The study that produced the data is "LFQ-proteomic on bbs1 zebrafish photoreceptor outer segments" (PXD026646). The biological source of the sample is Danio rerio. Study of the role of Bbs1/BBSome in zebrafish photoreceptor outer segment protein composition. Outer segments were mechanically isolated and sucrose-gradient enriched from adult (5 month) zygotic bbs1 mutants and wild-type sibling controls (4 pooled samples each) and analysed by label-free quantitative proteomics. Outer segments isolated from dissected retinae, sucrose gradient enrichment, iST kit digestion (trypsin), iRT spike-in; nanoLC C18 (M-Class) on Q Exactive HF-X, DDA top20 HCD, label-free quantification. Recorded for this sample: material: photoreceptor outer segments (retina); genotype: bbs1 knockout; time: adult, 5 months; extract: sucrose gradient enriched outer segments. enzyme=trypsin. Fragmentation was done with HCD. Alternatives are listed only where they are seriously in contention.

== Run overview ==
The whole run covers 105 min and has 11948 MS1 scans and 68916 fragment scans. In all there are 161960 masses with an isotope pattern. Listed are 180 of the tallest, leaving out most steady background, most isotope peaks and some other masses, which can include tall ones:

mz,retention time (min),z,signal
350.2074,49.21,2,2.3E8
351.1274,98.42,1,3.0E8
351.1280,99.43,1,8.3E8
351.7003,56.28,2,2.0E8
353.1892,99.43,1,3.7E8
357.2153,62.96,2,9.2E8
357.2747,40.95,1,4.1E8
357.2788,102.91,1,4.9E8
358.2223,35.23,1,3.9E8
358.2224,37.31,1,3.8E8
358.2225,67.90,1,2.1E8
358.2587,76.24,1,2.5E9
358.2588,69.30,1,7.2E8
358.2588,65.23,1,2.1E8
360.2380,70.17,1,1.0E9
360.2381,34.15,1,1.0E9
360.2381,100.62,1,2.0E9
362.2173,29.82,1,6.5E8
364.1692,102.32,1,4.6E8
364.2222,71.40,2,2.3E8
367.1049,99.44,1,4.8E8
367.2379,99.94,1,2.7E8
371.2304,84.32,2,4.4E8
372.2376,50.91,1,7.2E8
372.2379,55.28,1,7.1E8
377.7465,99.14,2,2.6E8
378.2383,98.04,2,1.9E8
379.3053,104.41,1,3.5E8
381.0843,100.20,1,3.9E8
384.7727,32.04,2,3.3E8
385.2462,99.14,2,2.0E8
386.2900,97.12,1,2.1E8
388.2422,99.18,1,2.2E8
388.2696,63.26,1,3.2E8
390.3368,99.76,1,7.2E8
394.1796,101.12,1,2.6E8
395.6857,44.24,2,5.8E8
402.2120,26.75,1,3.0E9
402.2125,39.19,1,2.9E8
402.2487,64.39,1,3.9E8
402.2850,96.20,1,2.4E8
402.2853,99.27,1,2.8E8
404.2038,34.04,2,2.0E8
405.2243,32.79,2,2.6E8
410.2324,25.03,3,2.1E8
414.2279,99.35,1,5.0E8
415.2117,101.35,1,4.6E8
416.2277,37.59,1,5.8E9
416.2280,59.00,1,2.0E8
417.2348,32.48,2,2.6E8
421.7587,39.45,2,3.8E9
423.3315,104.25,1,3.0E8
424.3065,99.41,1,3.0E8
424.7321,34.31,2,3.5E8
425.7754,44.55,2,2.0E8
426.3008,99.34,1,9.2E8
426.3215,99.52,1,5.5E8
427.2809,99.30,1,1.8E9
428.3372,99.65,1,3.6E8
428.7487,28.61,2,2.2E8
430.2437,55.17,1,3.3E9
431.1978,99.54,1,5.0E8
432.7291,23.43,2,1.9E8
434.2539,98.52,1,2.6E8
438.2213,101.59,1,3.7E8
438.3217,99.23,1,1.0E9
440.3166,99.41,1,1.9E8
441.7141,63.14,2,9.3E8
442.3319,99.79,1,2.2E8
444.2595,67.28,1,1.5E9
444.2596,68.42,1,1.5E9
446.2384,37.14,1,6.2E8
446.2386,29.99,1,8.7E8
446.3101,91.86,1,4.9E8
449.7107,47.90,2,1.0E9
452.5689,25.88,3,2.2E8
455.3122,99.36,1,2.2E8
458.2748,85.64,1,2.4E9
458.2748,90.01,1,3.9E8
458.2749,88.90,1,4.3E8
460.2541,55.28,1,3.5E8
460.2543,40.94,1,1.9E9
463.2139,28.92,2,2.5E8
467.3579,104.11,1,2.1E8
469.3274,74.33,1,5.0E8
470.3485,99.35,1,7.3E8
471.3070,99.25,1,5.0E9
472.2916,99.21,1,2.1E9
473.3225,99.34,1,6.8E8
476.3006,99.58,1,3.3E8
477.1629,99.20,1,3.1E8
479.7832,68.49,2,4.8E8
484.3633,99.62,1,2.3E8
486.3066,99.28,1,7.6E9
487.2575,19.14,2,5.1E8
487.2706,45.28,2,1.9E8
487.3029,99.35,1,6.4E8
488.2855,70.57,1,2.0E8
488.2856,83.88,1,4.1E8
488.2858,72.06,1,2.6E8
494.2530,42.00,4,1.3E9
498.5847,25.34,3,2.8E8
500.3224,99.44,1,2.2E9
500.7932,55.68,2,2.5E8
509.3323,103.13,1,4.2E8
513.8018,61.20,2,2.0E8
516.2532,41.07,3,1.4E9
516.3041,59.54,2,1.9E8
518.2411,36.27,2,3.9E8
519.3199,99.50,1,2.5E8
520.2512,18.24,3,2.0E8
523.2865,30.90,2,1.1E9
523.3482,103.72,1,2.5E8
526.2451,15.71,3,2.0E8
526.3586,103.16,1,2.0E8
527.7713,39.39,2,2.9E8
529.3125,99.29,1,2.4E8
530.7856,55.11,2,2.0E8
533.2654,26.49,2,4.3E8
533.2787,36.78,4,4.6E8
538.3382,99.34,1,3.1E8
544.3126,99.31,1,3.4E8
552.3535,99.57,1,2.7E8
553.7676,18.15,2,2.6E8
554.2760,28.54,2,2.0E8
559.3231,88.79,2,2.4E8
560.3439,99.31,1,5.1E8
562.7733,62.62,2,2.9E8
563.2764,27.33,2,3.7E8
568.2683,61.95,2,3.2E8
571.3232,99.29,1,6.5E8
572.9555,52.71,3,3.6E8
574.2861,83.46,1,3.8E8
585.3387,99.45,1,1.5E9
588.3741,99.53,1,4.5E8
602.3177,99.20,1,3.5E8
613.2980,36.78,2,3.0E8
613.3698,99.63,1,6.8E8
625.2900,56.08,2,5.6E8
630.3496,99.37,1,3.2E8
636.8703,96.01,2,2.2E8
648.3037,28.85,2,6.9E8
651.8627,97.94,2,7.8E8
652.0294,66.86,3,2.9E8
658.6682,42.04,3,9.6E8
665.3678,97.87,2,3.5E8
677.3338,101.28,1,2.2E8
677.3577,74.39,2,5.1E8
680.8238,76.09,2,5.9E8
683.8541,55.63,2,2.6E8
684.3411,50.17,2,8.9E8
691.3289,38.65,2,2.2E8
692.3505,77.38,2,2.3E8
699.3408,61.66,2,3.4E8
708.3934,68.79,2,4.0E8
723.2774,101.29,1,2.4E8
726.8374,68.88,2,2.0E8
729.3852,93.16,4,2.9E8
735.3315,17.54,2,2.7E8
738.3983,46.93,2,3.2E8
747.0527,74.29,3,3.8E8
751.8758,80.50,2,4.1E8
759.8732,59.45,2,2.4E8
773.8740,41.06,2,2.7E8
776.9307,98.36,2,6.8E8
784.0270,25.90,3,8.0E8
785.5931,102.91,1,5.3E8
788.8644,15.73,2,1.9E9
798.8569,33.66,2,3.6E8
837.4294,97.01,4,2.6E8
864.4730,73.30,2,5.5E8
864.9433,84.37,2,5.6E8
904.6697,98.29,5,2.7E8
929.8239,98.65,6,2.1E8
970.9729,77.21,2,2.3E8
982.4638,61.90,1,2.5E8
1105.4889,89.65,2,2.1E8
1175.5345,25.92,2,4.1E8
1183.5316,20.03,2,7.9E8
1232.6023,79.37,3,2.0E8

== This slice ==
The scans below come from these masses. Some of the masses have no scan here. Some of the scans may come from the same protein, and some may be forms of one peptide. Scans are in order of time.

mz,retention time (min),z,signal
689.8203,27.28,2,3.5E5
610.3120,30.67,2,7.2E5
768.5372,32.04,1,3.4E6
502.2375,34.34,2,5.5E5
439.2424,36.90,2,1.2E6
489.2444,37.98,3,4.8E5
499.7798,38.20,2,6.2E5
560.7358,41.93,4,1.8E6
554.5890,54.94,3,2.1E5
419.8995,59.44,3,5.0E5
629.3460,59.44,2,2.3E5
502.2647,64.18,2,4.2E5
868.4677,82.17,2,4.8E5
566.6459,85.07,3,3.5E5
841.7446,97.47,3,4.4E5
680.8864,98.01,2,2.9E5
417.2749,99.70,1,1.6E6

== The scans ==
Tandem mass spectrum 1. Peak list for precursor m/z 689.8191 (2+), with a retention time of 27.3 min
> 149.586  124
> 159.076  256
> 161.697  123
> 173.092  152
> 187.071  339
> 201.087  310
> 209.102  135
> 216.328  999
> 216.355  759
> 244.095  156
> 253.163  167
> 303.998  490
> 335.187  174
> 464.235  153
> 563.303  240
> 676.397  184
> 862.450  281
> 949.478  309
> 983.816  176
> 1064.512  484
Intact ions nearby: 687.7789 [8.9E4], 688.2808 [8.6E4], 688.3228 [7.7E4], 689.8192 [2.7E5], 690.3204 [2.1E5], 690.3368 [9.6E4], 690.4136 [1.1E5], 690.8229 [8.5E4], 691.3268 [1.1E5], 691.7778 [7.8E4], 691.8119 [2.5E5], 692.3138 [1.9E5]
Peptide: DAQDSGEIVESTK, near certain, 99%
From: Ganglioside-induced differentiation-associated protein 1 (gdap1, Q78AN2)
Identified fragments: a2+ at 159.076, b2+ at 187.071, y3+ at 335.187, y4+ at 464.235, y5+ at 563.303, y8+ at 862.450, y9+ at 949.478, y10+ at 1064.512

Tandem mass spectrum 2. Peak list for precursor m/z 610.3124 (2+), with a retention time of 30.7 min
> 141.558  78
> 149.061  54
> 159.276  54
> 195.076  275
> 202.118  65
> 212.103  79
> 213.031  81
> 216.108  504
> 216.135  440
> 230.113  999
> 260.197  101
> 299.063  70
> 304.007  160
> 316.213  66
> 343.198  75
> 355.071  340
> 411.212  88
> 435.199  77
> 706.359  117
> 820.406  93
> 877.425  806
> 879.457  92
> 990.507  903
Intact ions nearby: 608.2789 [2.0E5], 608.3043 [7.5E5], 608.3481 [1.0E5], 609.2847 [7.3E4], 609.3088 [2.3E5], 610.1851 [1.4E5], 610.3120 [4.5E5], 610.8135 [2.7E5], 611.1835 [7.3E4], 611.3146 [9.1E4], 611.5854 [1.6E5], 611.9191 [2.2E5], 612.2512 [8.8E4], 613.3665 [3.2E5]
Peptide: TQIGNTESELK, near certain, 99%
From: Ganglioside-induced differentiation-associated protein 1 (gdap1, Q78AN2)
Identified fragments: a2+ at 202.118, b2-H2O+ at 212.103, b2+ at 230.113, y2+ at 260.197, b3+ at 343.198, y6+ at 706.359, y7+ at 820.406, y8+ at 877.425, y9+ at 990.507

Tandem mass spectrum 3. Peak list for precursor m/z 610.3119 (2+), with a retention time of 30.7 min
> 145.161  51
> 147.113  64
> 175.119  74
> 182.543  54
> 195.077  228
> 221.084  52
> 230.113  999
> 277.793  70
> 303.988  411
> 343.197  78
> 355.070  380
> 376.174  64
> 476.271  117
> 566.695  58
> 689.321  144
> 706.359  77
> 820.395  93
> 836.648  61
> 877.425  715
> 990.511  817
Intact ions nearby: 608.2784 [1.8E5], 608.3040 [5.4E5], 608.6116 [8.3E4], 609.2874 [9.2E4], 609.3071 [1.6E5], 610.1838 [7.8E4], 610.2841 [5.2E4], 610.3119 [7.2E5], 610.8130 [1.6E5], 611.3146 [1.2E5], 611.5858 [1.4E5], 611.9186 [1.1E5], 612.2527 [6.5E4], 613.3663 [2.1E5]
Same precursor as scan 2 and at about the same time. Shared peaks include scan 2's b2+, b3+, y6+, y8+ and y9+.
Peptide: TQIGNTESELK, near certain, 99%
From: Ganglioside-induced differentiation-associated protein 1 (gdap1, Q78AN2)
Identified fragments: y1+ at 147.113, b2+ at 230.113, b3+ at 343.197, y4+ at 476.271, y6+ at 706.359, y8+ at 877.425, y9+ at 990.511

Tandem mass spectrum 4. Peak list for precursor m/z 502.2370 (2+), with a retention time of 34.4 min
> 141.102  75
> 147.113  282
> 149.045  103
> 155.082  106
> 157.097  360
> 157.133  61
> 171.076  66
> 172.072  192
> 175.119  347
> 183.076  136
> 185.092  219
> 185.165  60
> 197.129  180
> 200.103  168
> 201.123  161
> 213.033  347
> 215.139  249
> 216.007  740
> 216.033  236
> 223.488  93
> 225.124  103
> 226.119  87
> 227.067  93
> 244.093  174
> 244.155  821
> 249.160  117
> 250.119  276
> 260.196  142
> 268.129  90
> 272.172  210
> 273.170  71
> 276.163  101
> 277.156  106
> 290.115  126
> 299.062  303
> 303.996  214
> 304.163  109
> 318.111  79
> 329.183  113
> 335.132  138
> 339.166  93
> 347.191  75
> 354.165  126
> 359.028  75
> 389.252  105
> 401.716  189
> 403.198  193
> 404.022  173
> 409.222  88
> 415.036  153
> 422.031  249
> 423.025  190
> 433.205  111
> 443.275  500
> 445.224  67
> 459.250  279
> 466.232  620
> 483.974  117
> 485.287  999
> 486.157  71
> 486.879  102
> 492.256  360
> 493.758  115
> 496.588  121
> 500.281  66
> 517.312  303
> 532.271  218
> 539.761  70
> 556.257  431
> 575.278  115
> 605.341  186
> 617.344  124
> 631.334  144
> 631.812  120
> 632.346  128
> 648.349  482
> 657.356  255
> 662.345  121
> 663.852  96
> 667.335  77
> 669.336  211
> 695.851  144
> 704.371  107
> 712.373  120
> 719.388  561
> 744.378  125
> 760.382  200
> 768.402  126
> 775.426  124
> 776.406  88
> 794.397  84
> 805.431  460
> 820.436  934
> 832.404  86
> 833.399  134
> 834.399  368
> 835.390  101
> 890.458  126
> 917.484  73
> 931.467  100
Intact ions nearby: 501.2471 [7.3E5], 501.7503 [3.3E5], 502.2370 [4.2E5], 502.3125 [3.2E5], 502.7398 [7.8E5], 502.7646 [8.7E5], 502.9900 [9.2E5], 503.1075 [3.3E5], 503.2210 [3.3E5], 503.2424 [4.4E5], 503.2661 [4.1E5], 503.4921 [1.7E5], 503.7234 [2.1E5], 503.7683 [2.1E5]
Peptide: GNYIM[Oxidation]YAR, very likely, 90%
From: Disintegrin and metalloproteinase domain-containing protein 10b isoform X1 (adam10b, A0AC58IUQ3)
Identified fragments: b2+ at 172.072, y1+ at 175.119, b3-NH3+ at 318.111, b3+ at 335.132, y3+ at 409.222, y4-CH4SO+ at 492.256, y4+ at 556.257, y5-CH4SO+ at 605.341, y5+ at 669.336, y6-CH4SO+ at 768.402, y6+ at 832.404

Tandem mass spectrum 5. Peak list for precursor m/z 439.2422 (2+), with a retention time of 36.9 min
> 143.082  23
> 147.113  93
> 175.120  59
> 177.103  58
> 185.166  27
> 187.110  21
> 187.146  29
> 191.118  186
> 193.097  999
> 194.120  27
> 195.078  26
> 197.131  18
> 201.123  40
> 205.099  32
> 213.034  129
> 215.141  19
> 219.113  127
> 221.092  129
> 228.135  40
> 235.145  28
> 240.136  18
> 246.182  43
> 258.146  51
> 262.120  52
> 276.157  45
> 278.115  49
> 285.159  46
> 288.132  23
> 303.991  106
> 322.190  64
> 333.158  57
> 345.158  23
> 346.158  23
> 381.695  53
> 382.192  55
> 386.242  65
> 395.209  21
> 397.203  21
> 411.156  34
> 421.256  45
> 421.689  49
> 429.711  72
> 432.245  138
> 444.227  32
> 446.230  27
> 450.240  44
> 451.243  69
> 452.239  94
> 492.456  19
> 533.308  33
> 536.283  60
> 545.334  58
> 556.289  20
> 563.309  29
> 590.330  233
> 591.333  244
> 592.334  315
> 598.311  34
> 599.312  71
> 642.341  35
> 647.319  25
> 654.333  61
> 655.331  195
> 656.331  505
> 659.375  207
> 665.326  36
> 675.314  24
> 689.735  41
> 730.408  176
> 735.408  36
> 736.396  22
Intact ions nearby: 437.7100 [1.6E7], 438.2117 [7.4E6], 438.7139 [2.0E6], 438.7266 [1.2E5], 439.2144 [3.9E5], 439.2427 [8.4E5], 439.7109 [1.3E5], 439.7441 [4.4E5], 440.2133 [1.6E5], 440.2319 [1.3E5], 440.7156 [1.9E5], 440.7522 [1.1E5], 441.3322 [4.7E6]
Peptide: FANIGVEK, near certain, 99%
From: Disintegrin and metalloproteinase domain-containing protein 10b isoform X1 (adam10b, A0AC58IUQ3)
Identified fragments: y1+ at 147.113, a2+ at 191.118, b2+ at 219.113, y2-H2O+ at 258.146, y2+ at 276.157, b3+ at 333.158, y4+ at 432.245, y5+ at 545.334, y6-NH3+ at 642.341, y6+ at 659.375, y7+ at 730.408

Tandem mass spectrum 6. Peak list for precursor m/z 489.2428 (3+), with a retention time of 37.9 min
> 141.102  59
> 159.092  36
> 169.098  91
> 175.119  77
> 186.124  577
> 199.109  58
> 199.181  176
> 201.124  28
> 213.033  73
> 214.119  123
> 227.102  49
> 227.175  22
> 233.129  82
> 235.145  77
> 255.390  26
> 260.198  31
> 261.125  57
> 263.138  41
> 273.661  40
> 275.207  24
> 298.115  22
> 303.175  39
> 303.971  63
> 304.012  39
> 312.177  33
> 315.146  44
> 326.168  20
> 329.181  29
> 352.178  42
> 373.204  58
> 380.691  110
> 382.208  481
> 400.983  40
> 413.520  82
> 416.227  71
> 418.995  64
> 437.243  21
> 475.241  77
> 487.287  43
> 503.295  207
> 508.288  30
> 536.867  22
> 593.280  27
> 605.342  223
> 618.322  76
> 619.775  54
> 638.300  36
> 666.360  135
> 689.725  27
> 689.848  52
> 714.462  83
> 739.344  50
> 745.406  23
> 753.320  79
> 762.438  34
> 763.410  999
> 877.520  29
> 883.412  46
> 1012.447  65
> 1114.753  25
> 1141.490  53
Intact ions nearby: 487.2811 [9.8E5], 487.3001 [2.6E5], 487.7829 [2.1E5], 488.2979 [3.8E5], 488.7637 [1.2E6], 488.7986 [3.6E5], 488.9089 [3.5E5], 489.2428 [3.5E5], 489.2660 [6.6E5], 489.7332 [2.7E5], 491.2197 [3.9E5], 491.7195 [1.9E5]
Peptide: LIPEEGSTYYHR isolated at M+1, very likely, 90%
From: Ganglioside-induced differentiation-associated protein 1 (gdap1, Q78AN2)
Identified fragments: y1+ at 175.119, a2+ at 199.181, b2+ at 227.175, y2+ at 312.177, y10+++ at 413.520, y3+ at 475.241, y10++ at 619.775, y4+ at 638.300, y5+ at 739.344, y7+ at 883.412, y8+ at 1012.447, y9+ at 1141.490

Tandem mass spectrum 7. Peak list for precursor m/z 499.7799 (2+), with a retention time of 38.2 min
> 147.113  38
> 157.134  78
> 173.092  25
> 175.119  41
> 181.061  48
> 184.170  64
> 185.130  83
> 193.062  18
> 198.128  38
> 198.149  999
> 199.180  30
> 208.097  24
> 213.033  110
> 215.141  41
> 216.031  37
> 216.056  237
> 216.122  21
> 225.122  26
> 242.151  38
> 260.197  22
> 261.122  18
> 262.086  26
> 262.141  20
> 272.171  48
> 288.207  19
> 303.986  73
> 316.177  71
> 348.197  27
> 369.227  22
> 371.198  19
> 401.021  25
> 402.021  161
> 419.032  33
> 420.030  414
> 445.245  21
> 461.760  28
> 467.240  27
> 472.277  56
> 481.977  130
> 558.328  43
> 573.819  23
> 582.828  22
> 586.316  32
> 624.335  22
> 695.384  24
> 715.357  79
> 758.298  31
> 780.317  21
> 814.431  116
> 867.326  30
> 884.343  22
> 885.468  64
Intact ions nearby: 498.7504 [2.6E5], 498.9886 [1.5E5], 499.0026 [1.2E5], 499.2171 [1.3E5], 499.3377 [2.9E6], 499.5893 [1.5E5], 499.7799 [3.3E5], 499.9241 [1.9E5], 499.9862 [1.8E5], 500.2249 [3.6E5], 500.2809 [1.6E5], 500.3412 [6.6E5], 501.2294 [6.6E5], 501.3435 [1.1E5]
Peptide: LAVENPDLK, near certain, 99%
From: Ganglioside-induced differentiation-associated protein 1 (gdap1, Q78AN2)
Identified fragments: y1+ at 147.113, a2+ at 157.134, b2+ at 185.130, y2+ at 260.197, y4+ at 472.277, y5+ at 586.316, b6+ at 624.335, y6+ at 715.357, y7+ at 814.431, y8+ at 885.468

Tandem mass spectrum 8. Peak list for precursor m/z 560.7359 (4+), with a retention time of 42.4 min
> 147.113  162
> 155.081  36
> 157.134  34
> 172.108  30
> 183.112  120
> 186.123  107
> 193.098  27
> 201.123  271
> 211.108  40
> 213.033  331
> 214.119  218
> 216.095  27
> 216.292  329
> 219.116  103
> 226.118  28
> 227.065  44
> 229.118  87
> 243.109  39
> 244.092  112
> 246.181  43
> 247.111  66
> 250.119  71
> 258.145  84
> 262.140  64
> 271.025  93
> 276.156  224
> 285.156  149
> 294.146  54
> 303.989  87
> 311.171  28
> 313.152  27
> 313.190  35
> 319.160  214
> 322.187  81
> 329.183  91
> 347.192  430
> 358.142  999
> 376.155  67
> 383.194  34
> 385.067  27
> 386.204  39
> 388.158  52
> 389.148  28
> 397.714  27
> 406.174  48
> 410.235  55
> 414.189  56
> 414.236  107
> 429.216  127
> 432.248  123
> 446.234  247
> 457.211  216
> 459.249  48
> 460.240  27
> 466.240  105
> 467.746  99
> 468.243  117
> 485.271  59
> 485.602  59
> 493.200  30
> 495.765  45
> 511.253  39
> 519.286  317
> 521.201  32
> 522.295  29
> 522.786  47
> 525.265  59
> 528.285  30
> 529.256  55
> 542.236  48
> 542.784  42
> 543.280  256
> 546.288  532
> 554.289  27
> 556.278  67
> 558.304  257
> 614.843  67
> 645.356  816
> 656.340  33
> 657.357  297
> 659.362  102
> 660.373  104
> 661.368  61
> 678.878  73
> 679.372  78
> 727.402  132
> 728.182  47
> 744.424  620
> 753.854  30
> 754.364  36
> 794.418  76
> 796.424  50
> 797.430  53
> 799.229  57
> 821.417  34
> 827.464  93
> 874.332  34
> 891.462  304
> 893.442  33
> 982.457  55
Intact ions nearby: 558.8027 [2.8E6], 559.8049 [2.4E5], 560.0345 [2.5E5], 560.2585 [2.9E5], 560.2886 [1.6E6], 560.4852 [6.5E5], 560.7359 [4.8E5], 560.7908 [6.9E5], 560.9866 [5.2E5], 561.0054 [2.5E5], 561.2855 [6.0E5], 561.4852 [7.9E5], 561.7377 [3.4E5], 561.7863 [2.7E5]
Peptide: unidentified
A peptide near this m/z would explain some peaks: EVM[Oxidation]VVNIGDK (2+), giving y1+ at 147.113, b2+ at 229.118, y2+ at 262.140, y3+ at 319.160, b3+ at 376.155, y4+ at 432.248, y5+ at 546.288, y6+ at 645.356, y7+ at 744.424, y8+ at 891.462

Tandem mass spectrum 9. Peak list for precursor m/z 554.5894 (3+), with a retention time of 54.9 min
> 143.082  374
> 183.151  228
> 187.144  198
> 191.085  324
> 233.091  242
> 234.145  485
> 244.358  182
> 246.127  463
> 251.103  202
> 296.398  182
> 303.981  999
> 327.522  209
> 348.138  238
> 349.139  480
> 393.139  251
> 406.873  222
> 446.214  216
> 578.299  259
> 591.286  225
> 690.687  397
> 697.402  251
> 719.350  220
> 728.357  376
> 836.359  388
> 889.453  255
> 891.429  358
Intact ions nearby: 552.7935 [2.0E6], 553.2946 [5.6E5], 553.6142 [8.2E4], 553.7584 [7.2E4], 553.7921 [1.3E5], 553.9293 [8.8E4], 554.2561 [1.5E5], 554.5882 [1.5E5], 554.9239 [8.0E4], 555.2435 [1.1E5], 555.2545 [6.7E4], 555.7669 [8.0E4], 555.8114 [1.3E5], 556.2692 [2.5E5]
Peptide: YNDYTIYHDIESK isolated at M+1, very likely, 85%; alternatively other, long shot, 15%
From: Small ribosomal subunit protein uS5m (mrps5, Q08C39)
Identified fragments: y2+ at 234.145, b3+ at 393.139, y7++ at 446.214, y6+ at 728.357, y7+ at 891.429

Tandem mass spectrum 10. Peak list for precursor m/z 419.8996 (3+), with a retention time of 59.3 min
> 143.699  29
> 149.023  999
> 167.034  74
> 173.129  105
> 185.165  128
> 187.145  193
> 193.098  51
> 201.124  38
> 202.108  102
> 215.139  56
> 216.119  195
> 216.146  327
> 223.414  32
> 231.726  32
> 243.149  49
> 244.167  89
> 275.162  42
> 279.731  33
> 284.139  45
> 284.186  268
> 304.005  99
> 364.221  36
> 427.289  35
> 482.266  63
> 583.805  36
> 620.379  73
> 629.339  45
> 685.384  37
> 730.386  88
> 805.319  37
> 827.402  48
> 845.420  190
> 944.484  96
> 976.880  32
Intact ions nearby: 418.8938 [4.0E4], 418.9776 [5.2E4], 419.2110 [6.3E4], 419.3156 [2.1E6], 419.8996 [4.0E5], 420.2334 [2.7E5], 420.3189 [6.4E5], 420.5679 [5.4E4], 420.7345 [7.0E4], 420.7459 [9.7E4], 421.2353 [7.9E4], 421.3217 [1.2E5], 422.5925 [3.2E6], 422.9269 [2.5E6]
Peptide: VTLVDTFTHPK, near certain, 99%
From: Phenylalanine--tRNA ligase, mitochondrial (fars2, A8E4Z0)
Identified fragments: a2+ at 173.129, b2+ at 201.124, y2+ at 244.167, y4+ at 482.266, b6+ at 629.339, y6+ at 730.386, y7-H2O+ at 827.402, y7+ at 845.420, y8+ at 944.484

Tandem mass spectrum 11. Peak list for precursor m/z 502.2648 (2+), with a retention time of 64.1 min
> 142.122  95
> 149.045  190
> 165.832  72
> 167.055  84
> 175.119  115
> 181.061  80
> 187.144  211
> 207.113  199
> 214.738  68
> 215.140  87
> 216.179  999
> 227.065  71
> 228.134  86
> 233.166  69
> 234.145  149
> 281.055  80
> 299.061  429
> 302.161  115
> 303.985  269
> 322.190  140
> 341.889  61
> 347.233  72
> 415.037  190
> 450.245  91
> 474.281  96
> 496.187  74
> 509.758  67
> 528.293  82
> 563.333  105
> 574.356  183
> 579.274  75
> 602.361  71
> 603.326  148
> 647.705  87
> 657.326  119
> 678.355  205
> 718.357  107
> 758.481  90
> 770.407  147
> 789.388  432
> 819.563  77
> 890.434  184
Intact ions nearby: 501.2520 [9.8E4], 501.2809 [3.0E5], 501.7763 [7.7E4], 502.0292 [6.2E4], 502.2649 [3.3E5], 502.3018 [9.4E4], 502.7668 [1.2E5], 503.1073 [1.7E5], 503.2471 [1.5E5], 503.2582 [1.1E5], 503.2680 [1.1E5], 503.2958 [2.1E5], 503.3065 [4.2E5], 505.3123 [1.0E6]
Peptide: LTADELWR, near certain, 99%
From: Small ribosomal subunit protein uS5m (mrps5, Q08C39)
Identified fragments: y1+ at 175.119, a2+ at 187.144, b2+ at 215.140, y4++ at 302.161, y3+ at 474.281, y4+ at 603.326, y5+ at 718.357, y6+ at 789.388, y7+ at 890.434

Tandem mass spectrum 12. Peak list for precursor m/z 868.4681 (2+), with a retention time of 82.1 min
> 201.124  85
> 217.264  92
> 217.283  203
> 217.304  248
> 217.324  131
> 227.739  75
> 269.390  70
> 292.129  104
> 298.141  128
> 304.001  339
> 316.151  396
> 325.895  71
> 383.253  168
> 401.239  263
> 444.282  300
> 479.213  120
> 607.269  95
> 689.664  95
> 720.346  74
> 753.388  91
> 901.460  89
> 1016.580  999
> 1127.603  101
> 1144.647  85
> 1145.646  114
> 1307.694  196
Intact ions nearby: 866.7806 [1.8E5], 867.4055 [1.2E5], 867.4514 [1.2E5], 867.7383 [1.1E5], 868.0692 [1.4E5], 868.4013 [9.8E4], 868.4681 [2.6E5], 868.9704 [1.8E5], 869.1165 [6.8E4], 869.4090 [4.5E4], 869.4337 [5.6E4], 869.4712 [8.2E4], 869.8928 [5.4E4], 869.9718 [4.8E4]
Peptide: LSDIYQPVTFQPLSK, very likely, 90%
From: Phenylalanine--tRNA ligase, mitochondrial (fars2, A8E4Z0)
Identified fragments: b2+ at 201.124, internal YQ at 292.129, b3-H2O+ at 298.141, b3+ at 316.151, y4+ at 444.282, internal SDIY at 479.213, y9+ at 1016.580, y10-NH3+ at 1127.603, y10+ at 1144.647, y10+ 13C at 1145.646, y11+ at 1307.694

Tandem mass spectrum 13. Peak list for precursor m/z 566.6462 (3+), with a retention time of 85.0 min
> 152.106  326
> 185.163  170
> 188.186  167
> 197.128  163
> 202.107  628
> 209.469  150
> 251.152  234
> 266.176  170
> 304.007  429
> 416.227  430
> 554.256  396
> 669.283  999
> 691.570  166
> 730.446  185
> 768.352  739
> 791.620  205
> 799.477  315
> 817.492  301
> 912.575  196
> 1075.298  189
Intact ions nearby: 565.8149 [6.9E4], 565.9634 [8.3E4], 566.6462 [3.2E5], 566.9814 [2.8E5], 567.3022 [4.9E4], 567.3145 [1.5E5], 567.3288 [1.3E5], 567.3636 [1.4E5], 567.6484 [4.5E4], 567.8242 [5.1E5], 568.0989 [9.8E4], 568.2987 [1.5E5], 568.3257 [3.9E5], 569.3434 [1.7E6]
Peptide: IHPVVLASIVDSYER, very likely, 90%
From: Eukaryotic translation initiation factor 3 subunit F (eif3f, A0A8M1NXK7)
Identified fragments: internal PV at 197.128, b2+ at 251.152, y4+ at 554.256, y5+ at 669.283, y6+ at 768.352, b8-H2O+ at 799.477, b8+ at 817.492

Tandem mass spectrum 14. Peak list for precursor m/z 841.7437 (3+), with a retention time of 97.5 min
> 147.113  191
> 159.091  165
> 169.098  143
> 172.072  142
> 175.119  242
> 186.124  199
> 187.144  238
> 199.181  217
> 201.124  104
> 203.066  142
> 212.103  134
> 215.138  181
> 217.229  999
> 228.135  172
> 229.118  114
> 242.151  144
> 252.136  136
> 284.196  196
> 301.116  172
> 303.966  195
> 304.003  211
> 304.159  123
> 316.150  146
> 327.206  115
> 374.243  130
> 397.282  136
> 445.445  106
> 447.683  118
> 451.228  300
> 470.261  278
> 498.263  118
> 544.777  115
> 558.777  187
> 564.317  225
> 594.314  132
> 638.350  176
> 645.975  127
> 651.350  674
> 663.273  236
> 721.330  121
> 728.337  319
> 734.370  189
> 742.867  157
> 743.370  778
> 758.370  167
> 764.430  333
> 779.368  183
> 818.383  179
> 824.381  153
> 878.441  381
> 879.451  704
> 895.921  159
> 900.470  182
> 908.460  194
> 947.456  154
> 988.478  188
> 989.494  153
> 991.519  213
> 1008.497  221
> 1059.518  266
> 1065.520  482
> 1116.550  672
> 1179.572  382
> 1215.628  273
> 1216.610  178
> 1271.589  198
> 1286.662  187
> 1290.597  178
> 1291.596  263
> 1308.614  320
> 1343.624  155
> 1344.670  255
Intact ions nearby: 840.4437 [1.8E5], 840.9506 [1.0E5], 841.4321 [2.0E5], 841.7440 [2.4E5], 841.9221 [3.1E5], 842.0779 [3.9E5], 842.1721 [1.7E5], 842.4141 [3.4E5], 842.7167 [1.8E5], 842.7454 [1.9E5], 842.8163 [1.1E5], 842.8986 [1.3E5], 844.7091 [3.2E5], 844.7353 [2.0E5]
Peptide: LFSNHELFAGVENGEDLSLFER, near certain, 98%
From: Phenylalanine--tRNA ligase, mitochondrial (fars2, A8E4Z0)
Identified fragments: internal NG at 172.072, y1+ at 175.119, internal LS at 201.124, internal AGV at 228.135, internal VE at 229.118, internal ENG at 301.116, y2+ at 304.159, internal DLS at 316.150, y3+ at 451.228, b10++ at 558.777, y4+ at 564.317, y5+ at 651.350, b13-NH3++ at 721.330, b6+ at 728.337, b14++ at 758.370, y6+ at 764.430, b7-NH3+ at 824.381, y7+ at 879.451, b8+ at 988.478, y8+ at 1008.497, b9+ at 1059.518, y9+ at 1065.520, b10+ at 1116.550, y10+ at 1179.572, b11+ at 1215.628, y11-H2O+ at 1290.597, y11-NH3+ at 1291.596, y11+ at 1308.614, b12+ at 1344.670

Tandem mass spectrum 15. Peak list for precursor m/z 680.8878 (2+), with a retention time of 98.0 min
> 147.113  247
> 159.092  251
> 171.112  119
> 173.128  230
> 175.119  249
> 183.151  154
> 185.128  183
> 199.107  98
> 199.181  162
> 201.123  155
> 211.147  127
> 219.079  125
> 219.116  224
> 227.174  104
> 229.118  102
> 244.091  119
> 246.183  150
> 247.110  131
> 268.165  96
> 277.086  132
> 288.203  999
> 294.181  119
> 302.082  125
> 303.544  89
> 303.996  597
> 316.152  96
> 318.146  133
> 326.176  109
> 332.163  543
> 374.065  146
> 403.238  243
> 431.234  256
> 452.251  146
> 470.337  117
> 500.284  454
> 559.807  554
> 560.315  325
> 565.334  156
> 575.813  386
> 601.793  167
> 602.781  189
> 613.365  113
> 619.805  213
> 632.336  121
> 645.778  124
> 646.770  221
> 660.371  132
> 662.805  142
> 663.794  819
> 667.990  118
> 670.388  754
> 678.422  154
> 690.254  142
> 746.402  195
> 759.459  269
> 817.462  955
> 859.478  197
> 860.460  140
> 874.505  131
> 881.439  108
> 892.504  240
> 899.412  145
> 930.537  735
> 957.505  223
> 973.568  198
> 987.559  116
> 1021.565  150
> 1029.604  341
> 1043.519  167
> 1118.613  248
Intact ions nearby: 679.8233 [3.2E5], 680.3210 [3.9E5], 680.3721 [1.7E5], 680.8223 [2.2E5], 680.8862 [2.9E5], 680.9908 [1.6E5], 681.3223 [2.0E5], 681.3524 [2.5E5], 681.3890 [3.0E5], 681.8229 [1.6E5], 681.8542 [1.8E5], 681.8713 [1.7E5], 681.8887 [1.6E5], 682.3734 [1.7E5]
Peptide: LAM[Oxidation]VLFGIPDIR, near certain, 99%
From: Phenylalanine--tRNA ligase, mitochondrial (fars2, A8E4Z0)
Identified fragments: y1+ at 175.119, b2+ at 185.128, b3-CH4SO+ at 268.165, y2+ at 288.203, internal AM[Oxidation]V at 318.146, b3+ at 332.163, a4+ at 403.238, b4+ at 431.234, y4+ at 500.284, y5+ at 613.365, y6+ at 670.388, y7+ at 817.462, y8+ at 930.537, y9+ at 1029.604

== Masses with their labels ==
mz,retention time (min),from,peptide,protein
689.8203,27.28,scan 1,DAQDSGEIVESTK,gdap1
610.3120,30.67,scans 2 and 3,TQIGNTESELK,gdap1
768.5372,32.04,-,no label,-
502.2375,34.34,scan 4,GNYIM[Oxidation]YAR,adam10b
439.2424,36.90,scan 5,FANIGVEK,adam10b
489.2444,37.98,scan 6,LIPEEGSTYYHR isolated at M+1,gdap1
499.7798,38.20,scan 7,LAVENPDLK,gdap1
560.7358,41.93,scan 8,no label,-
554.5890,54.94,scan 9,YNDYTIYHDIESK isolated at M+1,mrps5
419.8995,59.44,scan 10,VTLVDTFTHPK,fars2
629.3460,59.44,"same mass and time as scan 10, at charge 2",VTLVDTFTHPK,fars2
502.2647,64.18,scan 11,LTADELWR,mrps5
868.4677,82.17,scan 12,LSDIYQPVTFQPLSK,fars2
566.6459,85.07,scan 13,IHPVVLASIVDSYER,eif3f
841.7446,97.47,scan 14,LFSNHELFAGVENGEDLSLFER,fars2
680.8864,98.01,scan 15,LAM[Oxidation]VLFGIPDIR,fars2
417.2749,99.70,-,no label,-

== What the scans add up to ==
- Scans 1, 2, 3, 6 and 7: 4 peptides of Ganglioside-induced differentiation-associated protein 1 (gdap1, Q78AN2). These scans cover residues 22-34, 123-134, 176-186 and 188-196 of its 362 residues.
- Scans 4 and 5: 2 peptides of Disintegrin and metalloproteinase domain-containing protein 10b isoform X1 (adam10b, A0AC58IUQ3). These scans cover residues 297-304 and 418-425 of its 1018 residues.
- Scans 9 and 11: 2 peptides of Small ribosomal subunit protein uS5m (mrps5, Q08C39). These scans cover residues 60-67 and 252-264 of its 397 residues.
- Scans 10, 12, 14 and 15: 4 peptides of Phenylalanine--tRNA ligase, mitochondrial (fars2, A8E4Z0). These scans cover residues 196-217, 317-328, 343-357 and 394-404 of its 449 residues.